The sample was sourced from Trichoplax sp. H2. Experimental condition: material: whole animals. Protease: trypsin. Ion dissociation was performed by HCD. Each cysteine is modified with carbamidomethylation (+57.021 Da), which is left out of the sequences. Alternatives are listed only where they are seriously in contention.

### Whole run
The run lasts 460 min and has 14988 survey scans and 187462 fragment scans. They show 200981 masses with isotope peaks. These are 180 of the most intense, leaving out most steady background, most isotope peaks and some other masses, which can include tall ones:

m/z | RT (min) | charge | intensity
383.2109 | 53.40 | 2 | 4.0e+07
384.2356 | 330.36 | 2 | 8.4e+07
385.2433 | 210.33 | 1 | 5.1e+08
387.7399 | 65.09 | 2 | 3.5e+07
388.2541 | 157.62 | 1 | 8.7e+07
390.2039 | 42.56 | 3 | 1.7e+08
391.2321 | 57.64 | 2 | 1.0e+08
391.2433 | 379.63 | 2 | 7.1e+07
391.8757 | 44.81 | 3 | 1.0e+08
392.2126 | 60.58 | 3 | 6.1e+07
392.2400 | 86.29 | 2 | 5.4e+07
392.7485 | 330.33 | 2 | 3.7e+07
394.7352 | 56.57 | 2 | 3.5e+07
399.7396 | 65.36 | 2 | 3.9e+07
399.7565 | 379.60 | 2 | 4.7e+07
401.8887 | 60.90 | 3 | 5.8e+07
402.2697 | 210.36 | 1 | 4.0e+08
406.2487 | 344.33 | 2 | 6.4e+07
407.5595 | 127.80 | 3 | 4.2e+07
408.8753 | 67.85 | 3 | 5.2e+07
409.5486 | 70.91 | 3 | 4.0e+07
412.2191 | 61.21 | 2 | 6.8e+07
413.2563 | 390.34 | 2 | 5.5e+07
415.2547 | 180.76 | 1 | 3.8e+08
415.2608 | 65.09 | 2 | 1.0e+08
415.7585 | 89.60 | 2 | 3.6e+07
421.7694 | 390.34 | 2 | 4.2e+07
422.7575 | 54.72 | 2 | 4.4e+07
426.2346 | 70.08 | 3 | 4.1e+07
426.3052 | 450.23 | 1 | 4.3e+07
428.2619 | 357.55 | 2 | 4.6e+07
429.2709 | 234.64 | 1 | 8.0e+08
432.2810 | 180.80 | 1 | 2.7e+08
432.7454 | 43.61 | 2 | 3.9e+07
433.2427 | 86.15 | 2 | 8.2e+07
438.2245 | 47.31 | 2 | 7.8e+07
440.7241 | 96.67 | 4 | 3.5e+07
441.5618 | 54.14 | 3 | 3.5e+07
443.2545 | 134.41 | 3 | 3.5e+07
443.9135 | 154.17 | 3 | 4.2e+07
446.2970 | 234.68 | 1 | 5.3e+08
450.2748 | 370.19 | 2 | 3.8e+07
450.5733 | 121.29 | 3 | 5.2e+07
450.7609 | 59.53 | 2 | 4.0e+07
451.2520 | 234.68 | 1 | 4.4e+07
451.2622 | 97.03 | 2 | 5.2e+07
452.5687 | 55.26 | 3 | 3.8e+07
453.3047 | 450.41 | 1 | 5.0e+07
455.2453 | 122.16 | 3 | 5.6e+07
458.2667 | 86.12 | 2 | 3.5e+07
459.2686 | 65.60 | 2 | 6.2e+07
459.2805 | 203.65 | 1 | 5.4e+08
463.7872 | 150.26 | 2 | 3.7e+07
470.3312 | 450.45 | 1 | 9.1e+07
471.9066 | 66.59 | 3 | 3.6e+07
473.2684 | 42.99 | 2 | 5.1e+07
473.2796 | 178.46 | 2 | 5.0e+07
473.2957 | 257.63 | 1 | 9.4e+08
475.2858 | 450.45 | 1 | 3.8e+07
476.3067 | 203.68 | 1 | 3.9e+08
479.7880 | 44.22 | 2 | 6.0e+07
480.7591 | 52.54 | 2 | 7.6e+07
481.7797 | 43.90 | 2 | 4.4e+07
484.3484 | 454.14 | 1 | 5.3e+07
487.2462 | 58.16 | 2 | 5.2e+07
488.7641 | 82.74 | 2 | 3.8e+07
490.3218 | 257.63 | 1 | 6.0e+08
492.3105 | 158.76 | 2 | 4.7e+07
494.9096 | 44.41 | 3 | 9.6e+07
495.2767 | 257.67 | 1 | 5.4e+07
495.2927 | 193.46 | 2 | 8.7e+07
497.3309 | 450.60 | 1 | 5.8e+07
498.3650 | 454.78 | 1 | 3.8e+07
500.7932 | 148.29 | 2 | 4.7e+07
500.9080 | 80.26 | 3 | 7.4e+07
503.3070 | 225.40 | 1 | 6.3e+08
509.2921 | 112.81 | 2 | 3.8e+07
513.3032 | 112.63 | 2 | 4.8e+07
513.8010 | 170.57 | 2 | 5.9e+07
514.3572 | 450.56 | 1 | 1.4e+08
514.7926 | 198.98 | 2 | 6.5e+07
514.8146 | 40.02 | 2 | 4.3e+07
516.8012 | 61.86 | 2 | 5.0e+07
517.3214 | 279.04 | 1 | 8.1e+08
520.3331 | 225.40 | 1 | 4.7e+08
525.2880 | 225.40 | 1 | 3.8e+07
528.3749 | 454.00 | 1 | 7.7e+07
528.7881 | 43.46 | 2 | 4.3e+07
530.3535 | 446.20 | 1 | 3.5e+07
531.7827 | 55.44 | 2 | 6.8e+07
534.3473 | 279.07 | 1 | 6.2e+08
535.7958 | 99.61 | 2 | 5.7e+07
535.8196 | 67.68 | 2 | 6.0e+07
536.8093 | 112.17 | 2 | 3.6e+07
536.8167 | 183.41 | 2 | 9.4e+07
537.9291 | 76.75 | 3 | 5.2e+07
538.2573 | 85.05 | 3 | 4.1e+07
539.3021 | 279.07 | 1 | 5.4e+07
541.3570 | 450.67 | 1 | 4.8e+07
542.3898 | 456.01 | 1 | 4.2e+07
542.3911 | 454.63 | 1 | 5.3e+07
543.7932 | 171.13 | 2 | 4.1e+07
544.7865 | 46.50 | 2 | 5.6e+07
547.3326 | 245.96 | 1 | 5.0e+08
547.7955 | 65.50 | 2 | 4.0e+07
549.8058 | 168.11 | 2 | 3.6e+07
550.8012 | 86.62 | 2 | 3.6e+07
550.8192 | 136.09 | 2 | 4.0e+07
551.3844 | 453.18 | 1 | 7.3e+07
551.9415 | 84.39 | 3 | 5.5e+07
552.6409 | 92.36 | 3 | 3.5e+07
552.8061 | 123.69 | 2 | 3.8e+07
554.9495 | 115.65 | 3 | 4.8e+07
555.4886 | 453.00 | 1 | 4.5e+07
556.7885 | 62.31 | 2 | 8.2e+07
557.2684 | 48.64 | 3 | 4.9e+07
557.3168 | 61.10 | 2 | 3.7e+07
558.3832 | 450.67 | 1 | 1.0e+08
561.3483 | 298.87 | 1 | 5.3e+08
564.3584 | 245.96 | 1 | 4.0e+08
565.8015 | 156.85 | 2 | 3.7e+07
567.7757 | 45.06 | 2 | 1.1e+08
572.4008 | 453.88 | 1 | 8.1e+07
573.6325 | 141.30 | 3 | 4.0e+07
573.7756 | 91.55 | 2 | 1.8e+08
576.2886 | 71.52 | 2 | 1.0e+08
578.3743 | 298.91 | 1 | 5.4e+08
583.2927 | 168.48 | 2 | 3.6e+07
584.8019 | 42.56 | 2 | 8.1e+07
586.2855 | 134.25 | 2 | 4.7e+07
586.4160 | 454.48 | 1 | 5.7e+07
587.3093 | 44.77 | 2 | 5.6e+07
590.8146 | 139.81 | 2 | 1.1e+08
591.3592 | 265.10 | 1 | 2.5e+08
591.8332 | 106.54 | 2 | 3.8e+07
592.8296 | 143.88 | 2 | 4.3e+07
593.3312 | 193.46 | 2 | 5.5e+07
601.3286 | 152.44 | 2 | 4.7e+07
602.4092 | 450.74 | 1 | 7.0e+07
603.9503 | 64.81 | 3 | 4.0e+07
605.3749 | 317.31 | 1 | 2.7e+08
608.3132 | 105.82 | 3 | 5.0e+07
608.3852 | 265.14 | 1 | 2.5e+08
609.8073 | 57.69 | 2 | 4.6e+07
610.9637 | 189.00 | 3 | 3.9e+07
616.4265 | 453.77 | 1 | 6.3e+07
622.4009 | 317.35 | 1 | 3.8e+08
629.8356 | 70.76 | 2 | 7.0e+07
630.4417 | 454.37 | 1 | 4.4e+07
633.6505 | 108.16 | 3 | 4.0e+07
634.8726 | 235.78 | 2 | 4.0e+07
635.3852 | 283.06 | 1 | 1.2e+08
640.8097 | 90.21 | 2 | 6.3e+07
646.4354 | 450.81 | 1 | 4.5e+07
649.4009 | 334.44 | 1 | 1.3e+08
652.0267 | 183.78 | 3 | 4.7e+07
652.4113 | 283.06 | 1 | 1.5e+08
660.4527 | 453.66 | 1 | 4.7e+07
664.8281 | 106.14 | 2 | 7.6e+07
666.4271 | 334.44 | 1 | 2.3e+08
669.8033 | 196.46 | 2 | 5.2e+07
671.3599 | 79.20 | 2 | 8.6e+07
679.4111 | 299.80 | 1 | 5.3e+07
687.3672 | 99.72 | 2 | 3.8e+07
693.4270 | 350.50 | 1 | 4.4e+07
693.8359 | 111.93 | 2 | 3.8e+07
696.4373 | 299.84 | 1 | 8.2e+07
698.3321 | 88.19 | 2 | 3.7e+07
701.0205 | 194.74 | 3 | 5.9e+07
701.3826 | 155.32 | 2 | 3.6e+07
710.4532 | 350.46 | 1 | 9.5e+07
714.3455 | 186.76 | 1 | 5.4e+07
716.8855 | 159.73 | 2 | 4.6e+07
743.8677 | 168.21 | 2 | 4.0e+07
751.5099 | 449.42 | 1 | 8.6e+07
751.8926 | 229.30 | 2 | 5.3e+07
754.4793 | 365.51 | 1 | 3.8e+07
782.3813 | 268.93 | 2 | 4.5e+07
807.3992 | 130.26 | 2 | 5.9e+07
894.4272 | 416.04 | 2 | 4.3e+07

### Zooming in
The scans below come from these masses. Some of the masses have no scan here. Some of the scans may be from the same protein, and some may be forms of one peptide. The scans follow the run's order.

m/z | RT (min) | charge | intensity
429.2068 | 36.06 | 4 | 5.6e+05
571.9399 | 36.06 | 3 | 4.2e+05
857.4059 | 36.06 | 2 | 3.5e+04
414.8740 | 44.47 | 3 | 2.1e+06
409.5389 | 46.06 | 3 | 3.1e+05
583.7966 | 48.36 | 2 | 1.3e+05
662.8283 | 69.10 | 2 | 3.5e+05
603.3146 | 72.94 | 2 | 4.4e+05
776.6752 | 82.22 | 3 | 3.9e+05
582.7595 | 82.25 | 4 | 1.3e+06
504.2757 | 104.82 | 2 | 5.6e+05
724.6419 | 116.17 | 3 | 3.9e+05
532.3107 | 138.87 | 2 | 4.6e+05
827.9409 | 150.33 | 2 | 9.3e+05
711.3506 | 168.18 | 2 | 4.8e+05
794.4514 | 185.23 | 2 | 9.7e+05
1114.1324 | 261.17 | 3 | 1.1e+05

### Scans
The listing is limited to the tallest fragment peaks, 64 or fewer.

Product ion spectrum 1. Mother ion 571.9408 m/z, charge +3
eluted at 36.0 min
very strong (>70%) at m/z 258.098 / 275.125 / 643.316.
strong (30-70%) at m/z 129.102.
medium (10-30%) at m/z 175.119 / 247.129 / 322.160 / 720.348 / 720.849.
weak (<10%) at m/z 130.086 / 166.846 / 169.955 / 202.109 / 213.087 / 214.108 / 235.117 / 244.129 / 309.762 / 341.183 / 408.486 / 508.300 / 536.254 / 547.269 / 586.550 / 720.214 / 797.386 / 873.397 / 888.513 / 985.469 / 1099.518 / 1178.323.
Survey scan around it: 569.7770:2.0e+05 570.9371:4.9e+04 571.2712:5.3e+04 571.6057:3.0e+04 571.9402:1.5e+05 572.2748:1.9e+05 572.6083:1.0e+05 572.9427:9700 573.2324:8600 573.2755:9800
Peak assignments: 175.119 is y1; 213.087 is int. PD; 235.117 is int. HP; 244.129 is int. DK; 247.129 is a2; 275.125 is b2; 322.160 is y6^2; 341.183 is int. PDK; 536.254 is b9^2; 643.316 is y6; 720.348 is y13^2; 720.849 is y13^2+i; 985.469 is y9; 1099.518 is y10
What it could be:
1. HHPDKNLNDPNAADR | highly likely, 90%

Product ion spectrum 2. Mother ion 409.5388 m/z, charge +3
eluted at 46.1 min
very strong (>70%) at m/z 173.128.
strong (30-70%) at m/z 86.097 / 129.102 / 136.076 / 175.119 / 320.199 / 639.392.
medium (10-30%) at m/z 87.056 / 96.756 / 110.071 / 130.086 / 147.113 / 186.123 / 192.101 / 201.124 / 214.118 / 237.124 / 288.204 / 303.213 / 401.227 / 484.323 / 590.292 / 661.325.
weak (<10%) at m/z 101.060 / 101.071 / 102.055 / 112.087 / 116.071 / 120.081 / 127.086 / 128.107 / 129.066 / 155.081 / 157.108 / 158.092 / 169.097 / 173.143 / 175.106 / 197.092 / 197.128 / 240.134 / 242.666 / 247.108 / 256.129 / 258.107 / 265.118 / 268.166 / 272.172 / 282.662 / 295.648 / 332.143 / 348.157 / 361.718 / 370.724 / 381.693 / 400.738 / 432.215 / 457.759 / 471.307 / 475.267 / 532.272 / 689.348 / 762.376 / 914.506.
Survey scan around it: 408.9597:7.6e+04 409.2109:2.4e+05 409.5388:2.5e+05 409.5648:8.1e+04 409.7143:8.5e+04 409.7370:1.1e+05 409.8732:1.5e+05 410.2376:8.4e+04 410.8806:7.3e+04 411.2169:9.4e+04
Peak assignments: 86.097 is imm L/I; 112.087 is imm R-NH3; 136.076 is imm Y; 157.108 is y1-H2O; 158.092 is y1-NH3; 173.128 is a2; 175.119 is y1; 201.124 is b2; 237.124 is int. YT-CO; 247.108 is int. YT-H2O; 265.118 is int. YT; 295.648 is y5^2; 303.213 is y2; 381.693 is y7^2; 432.215 is y8^2; 475.267 is y4; 590.292 is y5; 661.325 is y6; 762.376 is y7
What it could be:
1. SIYTTAN[+0.9840]GDKR | almost certain, 99%

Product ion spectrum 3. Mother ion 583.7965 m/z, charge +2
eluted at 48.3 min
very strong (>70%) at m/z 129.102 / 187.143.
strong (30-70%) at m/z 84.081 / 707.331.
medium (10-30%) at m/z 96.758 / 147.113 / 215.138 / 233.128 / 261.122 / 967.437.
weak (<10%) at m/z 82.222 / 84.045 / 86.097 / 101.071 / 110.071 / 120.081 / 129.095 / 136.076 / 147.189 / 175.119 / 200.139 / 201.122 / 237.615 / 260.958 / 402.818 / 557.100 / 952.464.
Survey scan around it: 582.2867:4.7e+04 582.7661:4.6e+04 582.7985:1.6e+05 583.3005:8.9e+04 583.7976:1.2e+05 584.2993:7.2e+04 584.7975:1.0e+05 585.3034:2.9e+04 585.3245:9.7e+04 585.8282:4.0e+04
Peak assignments: none
What it could be: none found

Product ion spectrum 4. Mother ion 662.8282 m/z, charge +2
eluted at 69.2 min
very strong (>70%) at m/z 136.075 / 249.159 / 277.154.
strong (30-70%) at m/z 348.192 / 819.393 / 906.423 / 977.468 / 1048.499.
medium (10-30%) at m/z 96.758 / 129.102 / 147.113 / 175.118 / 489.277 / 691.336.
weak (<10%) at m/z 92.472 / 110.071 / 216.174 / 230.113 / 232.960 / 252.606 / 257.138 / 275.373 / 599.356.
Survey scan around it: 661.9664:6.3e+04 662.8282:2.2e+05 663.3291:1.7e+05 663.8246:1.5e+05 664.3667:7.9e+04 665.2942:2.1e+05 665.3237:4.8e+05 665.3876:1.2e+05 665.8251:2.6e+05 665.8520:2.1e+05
Peak assignments: 136.075 is imm Y; 175.118 is y1; 230.113 is int. AAS; 249.159 is a2; 277.154 is b2; 348.192 is b3; 489.277 is y4; 691.336 is y6; 819.393 is y8; 906.423 is y9; 977.468 is y10; 1048.499 is y11
What it could be:
1. YLAASGASDNTVR | almost certain, 99%

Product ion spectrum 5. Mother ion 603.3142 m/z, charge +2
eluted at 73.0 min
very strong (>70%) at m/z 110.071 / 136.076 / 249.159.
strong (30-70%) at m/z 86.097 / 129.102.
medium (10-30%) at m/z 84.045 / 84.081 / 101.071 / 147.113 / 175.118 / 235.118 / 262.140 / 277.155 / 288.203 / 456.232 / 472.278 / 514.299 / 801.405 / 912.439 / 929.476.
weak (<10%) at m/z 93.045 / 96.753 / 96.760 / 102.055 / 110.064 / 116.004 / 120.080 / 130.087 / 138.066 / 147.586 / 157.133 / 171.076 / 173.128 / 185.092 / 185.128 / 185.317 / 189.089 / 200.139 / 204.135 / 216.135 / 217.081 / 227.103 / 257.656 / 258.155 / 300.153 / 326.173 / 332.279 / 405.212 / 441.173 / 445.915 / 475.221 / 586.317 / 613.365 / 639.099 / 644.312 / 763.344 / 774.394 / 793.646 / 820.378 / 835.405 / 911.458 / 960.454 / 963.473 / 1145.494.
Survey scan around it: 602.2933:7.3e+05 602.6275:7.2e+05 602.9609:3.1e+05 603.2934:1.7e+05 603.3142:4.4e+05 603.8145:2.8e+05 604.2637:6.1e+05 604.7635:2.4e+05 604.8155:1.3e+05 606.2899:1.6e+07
Peak assignments: 84.045 is imm Q-NH3; 84.081 is imm K-NH3; 86.097 is imm L/I; 101.071 is imm Q; 129.102 is y1-H2O; 130.087 is y1-NH3; 136.076 is imm Y; 147.113 is y1; 249.159 is a2; 262.140 is y2; 277.155 is b2; 326.173 is int. PID; 405.212 is b3; 456.232 is y8-H2O^2; 472.278 is y4; 475.221 is b4-NH3; 586.317 is y5; 801.405 is y7; 911.458 is y8-H2O; 912.439 is y8-NH3; 929.476 is y8
What it could be:
1. YIQSQNPIDK | almost certain, 99%

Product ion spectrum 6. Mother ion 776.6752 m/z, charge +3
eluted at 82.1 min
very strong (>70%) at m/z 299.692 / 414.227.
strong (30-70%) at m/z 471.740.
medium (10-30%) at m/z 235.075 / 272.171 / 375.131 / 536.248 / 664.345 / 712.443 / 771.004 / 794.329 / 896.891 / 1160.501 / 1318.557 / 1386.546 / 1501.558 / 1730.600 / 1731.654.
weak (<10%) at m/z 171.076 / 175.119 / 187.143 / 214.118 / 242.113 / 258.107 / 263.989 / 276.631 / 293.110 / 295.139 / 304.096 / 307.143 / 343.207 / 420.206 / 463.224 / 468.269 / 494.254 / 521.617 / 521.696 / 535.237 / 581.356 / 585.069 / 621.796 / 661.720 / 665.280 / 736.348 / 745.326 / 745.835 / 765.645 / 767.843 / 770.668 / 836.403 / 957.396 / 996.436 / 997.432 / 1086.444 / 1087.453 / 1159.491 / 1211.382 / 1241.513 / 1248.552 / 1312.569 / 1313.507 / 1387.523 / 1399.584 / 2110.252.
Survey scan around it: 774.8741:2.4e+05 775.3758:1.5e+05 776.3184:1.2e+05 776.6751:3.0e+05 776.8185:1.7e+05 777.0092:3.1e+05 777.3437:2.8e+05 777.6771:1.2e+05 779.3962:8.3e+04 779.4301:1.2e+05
Peak assignments: 175.119 is y1; 272.171 is y2; 299.692 is y5^2; 414.227 is y8^2; 463.224 is y9-NH3^2; 468.269 is y4-NH3; 471.740 is y9^2; 536.248 is b4; 581.356 is y5-NH3; 621.796 is y12^2; 665.280 is b5; 767.843 is y14^2; 770.668 is parent-H2O^3; 771.004 is parent-NH3^3; 794.329 is b6; 896.891 is y16^2; 957.396 is b7; 1086.444 is b8; 1087.453 is b8+i; 1386.546 is b11; 1501.558 is b12
What it could be:
1. RYTDEEYENADDGGDIGRPR | almost certain, 99%
Probable second peptide in the scan: SM[+15.9949]SAYCTSIDGESK, charge 2, m/z 776.32; its peaks: 235.075 is b2; 420.206 is y4; 535.237 is y5; 836.403 is y8; 1159.491 is y10

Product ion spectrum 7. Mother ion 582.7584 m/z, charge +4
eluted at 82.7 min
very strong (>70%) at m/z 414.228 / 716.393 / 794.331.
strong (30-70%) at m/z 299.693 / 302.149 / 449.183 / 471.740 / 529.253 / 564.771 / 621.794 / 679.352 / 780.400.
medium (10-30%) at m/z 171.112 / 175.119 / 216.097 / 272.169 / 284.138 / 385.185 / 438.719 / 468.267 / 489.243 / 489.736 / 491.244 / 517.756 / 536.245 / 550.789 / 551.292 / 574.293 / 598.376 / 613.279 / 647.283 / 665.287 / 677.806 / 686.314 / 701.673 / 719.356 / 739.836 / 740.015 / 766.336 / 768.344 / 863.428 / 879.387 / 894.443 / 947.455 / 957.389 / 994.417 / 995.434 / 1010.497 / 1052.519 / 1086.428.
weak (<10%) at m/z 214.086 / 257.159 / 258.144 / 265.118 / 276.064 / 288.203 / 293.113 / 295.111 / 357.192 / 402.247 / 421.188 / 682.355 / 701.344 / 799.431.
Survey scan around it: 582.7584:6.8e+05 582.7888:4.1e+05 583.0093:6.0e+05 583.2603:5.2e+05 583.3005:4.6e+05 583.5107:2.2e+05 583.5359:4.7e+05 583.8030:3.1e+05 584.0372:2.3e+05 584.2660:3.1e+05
The same neutral mass as scan 6, at another charge. The peaks in common include that scan's b7, b8, y1, y2, y5^2, y8^2, y9^2 and y12^2.
Peak assignments: 175.119 is y1; 265.118 is int. YT; 272.169 is y2; 293.113 is int. EY; 299.693 is y5^2; 414.228 is y8^2; 468.267 is y4-NH3; 471.740 is y9^2; 529.253 is y10^2; 536.245 is b4; 564.771 is y11^2; 598.376 is y5; 613.279 is y12-NH3^2; 621.794 is y12^2; 647.283 is b5-H2O; 665.287 is b5; 677.806 is y13-NH3^2; 686.314 is y13^2; 766.336 is a6; 794.331 is b6; 957.389 is b7; 1086.428 is b8
What it could be:
1. RYTDEEYENADDGGDIGRPR | almost certain, 99%
Probable second peptide in the scan: LGTNTNYNIR, charge 2, m/z 583.30; its peaks: 171.112 is b2; 288.203 is y2; 402.247 is y3; 679.352 is y5; 780.400 is y6; 894.443 is y7

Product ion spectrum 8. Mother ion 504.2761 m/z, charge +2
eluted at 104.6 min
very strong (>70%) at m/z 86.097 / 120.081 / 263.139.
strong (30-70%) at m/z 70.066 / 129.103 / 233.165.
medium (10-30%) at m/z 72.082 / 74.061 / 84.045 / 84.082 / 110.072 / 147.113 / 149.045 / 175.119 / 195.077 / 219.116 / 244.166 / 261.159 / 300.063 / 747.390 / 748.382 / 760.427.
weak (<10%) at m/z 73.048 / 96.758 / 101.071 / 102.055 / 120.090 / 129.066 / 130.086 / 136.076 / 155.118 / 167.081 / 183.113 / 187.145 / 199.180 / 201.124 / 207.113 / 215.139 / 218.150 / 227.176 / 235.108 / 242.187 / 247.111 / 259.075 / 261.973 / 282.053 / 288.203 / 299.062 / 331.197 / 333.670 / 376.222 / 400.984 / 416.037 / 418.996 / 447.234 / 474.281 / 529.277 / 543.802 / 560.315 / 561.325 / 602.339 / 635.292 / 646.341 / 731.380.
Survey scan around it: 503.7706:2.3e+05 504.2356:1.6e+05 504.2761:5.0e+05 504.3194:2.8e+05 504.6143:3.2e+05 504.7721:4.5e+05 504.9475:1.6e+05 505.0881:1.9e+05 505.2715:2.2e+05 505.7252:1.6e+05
Peak assignments: 70.066 is imm P; 72.082 is imm V; 74.061 is imm T; 84.045 is imm E-H2O; 84.082 is imm K-NH3; 86.097 is imm L/I; 102.055 is imm E; 120.081 is imm F; 129.103 is y1-H2O; 130.086 is y1-NH3; 147.113 is y1; 187.145 is int. LT-CO; 215.139 is int. LT; 233.165 is a2; 244.166 is y2; 261.159 is b2; 331.197 is y3; 646.341 is y6; 747.390 is y7
What it could be:
1. FLTSEVSPK | almost certain, 98%

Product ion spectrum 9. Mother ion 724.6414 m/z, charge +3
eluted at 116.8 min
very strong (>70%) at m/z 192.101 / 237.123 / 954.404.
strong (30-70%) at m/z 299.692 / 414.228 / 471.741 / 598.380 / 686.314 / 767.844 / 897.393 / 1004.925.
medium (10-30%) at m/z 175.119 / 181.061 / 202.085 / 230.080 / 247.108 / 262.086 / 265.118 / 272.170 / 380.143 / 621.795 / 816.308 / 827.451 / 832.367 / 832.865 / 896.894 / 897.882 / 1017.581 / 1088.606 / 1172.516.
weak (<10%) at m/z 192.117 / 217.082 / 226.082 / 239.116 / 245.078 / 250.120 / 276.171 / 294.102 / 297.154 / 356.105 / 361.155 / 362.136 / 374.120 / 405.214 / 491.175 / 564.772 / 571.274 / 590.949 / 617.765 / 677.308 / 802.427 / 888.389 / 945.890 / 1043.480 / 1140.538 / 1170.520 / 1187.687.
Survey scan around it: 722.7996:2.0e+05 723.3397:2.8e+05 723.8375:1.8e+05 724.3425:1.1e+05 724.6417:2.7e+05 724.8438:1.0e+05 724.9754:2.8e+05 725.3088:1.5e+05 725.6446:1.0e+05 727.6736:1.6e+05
Relative to scan 6, this peptide measures about 156.10 Da lighter. The peaks in common include that scan's y1, y2, y5^2, y8^2, y9^2, y12^2, y14^2 and y16^2. Moved by the same mass: scan 6's b4 to 380.143 (b3 here).
Peak assignments: 175.119 is y1; 217.082 is int. TD; 237.123 is a2; 245.078 is int. DE; 247.108 is b2-H2O; 265.118 is b2; 272.170 is y2; 299.692 is y5^2; 362.136 is b3-H2O; 374.120 is int. DEE; 380.143 is b3; 414.228 is y8^2; 471.741 is y9^2; 491.175 is b4-H2O; 564.772 is y11^2; 598.380 is y5; 621.795 is y12^2; 677.308 is y13-H2O^2; 686.314 is y13^2; 767.844 is y14^2; 827.451 is y8; 832.367 is y15^2; 832.865 is y15^2+i; 896.894 is y16^2; 897.393 is y16^2+i; 945.890 is y17-NH3^2; 954.404 is y17^2; 1004.925 is y18^2
What it could be:
1. YTDEEYENADDGGDIGRPR | almost certain, 99%

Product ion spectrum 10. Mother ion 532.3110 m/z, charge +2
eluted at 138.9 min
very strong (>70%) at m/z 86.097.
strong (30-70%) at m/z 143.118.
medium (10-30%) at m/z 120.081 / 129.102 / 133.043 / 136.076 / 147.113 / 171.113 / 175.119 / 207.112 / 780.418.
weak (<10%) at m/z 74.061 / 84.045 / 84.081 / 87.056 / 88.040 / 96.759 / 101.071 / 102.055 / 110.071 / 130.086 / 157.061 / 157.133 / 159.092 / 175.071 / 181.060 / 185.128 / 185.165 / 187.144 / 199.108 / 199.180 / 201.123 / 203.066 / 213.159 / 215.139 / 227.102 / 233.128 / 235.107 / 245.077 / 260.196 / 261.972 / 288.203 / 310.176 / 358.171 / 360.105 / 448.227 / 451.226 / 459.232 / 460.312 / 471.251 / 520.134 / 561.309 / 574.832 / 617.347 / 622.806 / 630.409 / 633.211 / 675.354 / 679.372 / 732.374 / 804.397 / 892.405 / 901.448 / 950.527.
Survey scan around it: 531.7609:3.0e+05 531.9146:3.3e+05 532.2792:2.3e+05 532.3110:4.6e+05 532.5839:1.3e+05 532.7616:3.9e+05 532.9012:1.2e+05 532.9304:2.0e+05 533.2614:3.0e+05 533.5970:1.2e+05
Peak assignments: 74.061 is imm T; 84.045 is imm Q-NH3; 84.081 is imm K-NH3; 86.097 is imm L/I; 101.071 is imm Q; 129.102 is y1-H2O; 130.086 is y1-NH3; 136.076 is imm Y; 143.118 is a2; 147.113 is y1; 171.113 is b2; 187.144 is int. IT-CO; 215.139 is int. IT; 310.176 is y2; 358.171 is int. TQQ; 471.251 is int. ITQQ; 679.372 is y5; 780.418 is y6; 950.527 is y8
What it could be:
1. LGITQQLYK | almost certain, 99%
Probable second peptide in the scan: YPENLSWR, charge 2, m/z 532.76; its peaks: 175.119 is y1; 448.227 is y3; 561.309 is y4; 675.354 is y5; 804.397 is y6; 901.448 is y7

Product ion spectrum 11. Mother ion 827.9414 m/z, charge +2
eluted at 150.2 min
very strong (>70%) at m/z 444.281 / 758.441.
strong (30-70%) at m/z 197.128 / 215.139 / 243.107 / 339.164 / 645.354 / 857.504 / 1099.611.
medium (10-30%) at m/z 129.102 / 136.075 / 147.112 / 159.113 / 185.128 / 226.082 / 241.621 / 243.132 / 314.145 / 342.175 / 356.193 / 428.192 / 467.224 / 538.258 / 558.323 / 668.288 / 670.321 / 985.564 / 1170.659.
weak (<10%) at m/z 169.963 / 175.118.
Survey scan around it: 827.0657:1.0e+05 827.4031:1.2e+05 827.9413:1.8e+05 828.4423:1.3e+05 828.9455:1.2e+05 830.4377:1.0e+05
Peak assignments: 129.102 is y1-H2O; 147.112 is y1; 215.139 is a2; 243.107 is int. NQ; 243.132 is b2; 314.145 is int. NQA; 339.164 is b3-H2O; 342.175 is int. NQV; 356.193 is int. INQ; 444.281 is y4; 467.224 is b4-H2O; 538.258 is b5-H2O; 558.323 is y5; 645.354 is y6; 670.321 is b6; 758.441 is y7; 857.504 is y8; 985.564 is y9; 1099.611 is y10; 1170.659 is y11
What it could be:
1. EINQANQVLSNPSLK | almost certain, 99%

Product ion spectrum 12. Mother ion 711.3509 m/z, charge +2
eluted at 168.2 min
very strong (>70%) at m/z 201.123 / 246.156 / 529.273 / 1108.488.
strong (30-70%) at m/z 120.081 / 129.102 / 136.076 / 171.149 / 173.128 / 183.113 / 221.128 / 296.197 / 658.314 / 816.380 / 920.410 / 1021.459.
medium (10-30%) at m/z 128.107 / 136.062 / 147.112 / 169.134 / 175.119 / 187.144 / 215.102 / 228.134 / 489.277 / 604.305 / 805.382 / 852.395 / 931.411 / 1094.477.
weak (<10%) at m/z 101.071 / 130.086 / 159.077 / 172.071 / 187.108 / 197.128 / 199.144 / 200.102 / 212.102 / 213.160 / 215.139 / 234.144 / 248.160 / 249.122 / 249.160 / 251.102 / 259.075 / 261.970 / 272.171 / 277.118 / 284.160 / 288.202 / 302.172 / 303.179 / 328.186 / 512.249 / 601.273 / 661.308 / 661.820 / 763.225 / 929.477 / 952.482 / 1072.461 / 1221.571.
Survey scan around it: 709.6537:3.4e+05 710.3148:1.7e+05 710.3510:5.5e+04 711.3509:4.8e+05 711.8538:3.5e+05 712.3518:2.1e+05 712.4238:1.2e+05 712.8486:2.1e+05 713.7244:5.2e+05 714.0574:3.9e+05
Peak assignments: 120.081 is imm F; 173.128 is a2; 175.119 is y1; 183.113 is b2-H2O; 187.144 is int. TI-CO; 197.128 is int. TI-H2O; 201.123 is b2; 215.139 is int. TI; 246.156 is y2; 249.122 is int. FE-CO; 277.118 is int. FE; 284.160 is int. TIS-H2O; 296.197 is b3-H2O; 302.172 is int. TIS; 512.249 is y5-NH3; 529.273 is y5; 658.314 is y6; 805.382 is y7; 920.410 is y8; 1021.459 is y9; 1108.488 is y10; 1221.571 is y11
What it could be:
1. VTISTDFEPADAR | almost certain, 99%

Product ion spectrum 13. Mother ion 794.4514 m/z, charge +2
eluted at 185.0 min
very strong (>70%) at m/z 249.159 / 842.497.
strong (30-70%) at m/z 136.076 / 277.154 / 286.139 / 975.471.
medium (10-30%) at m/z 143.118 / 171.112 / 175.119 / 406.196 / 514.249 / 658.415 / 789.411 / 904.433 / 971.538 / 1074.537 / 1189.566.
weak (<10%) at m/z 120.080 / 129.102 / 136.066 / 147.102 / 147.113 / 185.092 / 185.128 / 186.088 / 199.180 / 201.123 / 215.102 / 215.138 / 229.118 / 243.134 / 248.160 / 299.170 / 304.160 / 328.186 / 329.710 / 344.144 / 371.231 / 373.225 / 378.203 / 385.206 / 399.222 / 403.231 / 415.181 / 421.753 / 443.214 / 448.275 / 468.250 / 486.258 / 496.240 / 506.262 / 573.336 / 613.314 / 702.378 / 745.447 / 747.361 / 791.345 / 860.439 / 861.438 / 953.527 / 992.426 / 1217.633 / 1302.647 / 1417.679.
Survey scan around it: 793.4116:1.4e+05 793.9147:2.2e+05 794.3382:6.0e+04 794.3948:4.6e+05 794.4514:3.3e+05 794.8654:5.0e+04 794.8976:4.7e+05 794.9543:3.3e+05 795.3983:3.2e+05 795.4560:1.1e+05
Peak assignments: none
What it could be: no peptide assigned

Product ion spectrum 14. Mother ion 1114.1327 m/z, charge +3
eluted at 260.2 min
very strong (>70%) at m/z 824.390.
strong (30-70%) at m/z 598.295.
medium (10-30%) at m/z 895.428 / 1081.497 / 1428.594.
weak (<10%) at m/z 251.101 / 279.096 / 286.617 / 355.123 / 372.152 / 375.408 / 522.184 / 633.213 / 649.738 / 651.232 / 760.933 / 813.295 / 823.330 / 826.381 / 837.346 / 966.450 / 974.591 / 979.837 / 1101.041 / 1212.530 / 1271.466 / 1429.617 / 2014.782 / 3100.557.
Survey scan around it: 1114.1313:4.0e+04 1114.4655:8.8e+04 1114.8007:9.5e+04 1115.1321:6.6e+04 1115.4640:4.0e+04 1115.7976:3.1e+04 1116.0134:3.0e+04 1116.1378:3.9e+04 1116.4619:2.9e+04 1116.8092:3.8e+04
Peak assignments: 251.101 is a2; 279.096 is b2; 372.152 is int. DQQ; 522.184 is b4; 598.295 is y4; 633.213 is b5-NH3; 813.295 is b6; 824.390 is y6; 895.428 is y7; 966.450 is y8; 1081.497 is y9; 1212.530 is y10; 1428.594 is y12
What it could be:
1. DYDQQYENDVSAQENIDTMDAAPEPYYR | highly likely, 90%

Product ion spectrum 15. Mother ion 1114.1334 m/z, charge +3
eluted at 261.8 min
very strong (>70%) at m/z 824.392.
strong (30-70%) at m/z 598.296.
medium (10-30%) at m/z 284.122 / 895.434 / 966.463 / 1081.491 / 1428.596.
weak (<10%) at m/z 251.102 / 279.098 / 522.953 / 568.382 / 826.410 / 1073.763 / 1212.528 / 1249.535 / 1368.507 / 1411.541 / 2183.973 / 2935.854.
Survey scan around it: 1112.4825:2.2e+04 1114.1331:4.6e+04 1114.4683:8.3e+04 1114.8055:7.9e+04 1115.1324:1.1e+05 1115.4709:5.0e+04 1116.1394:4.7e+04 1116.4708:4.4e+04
The same precursor as scan 14, but 2 min later. The peaks in common include scan 14's b2, y4, y6, y7, y8, y9, y10 and y12.
Peak assignments: 251.102 is a2; 279.098 is b2; 598.296 is y4; 824.392 is y6; 895.434 is y7; 966.463 is y8; 1081.491 is y9; 1212.528 is y10; 1411.541 is b12-NH3; 1428.596 is y12
What it could be:
1. DYDQQYENDVSAQENIDTMDAAPEPYYR | highly likely, 90%

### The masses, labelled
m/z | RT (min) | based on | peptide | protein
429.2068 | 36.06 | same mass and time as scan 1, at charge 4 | HHPDKNLNDPNAADR | J domain-containing protein (B3RLQ1)
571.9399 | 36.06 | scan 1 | HHPDKNLNDPNAADR | J domain-containing protein (B3RLQ1)
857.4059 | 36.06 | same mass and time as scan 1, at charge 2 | HHPDKNLNDPNAADR | J domain-containing protein (B3RLQ1)
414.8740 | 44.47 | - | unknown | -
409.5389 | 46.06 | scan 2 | SIYTTAN[+0.9840]GDKR | Aminopeptidase (B3RHX7)
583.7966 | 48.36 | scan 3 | unknown | -
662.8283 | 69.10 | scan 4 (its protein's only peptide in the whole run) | YLAASGASDNTVR | Uncharacterized protein (B3RLG3) (rests on one peptide)
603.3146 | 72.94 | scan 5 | YIQSQNPIDK | Aminopeptidase (B3RHX7)
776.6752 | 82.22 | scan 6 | RYTDEEYENADDGGDIGRPR | CSD domain-containing protein (B3RZU4)
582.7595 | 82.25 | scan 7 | RYTDEEYENADDGGDIGRPR | CSD domain-containing protein (B3RZU4)
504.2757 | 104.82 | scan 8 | FLTSEVSPK | Transport and Golgi organization protein 2 homolog (B3S6C5)
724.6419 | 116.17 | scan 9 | YTDEEYENADDGGDIGRPR | CSD domain-containing protein (B3RZU4)
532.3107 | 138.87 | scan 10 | LGITQQLYK | Aminopeptidase (B3RHX7)
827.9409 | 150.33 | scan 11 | EINQANQVLSNPSLK | J domain-containing protein (B3RLQ1)
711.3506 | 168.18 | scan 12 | VTISTDFEPADAR | Aminopeptidase (B3RHX7)
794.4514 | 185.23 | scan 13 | unknown | -
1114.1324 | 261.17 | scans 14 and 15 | DYDQQYENDVSAQENIDTMDAAPEPYYR | CSD domain-containing protein (B3RZU4)

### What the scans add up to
- Scans 1 and 11: 2 peptides of J domain-containing protein (TRIADDRAFT_19620, B3RLQ1, Trichoplax adhaerens). These scans cover residues 36-50 and 53-67 of its 90 residues.
- Scans 2, 5, 10 and 12: 4 peptides of Aminopeptidase (TRIADDRAFT_18529, B3RHX7, Trichoplax adhaerens). These scans cover residues 227-250, 608-616 and 845-854 of its 931 residues.
- Scans 6, 7, 9, 14 and 15: 3 peptides of CSD domain-containing protein (TRIADDRAFT_64023, B3RZU4, Trichoplax adhaerens). These scans cover residues 123-142 and 159-186 of its 279 residues.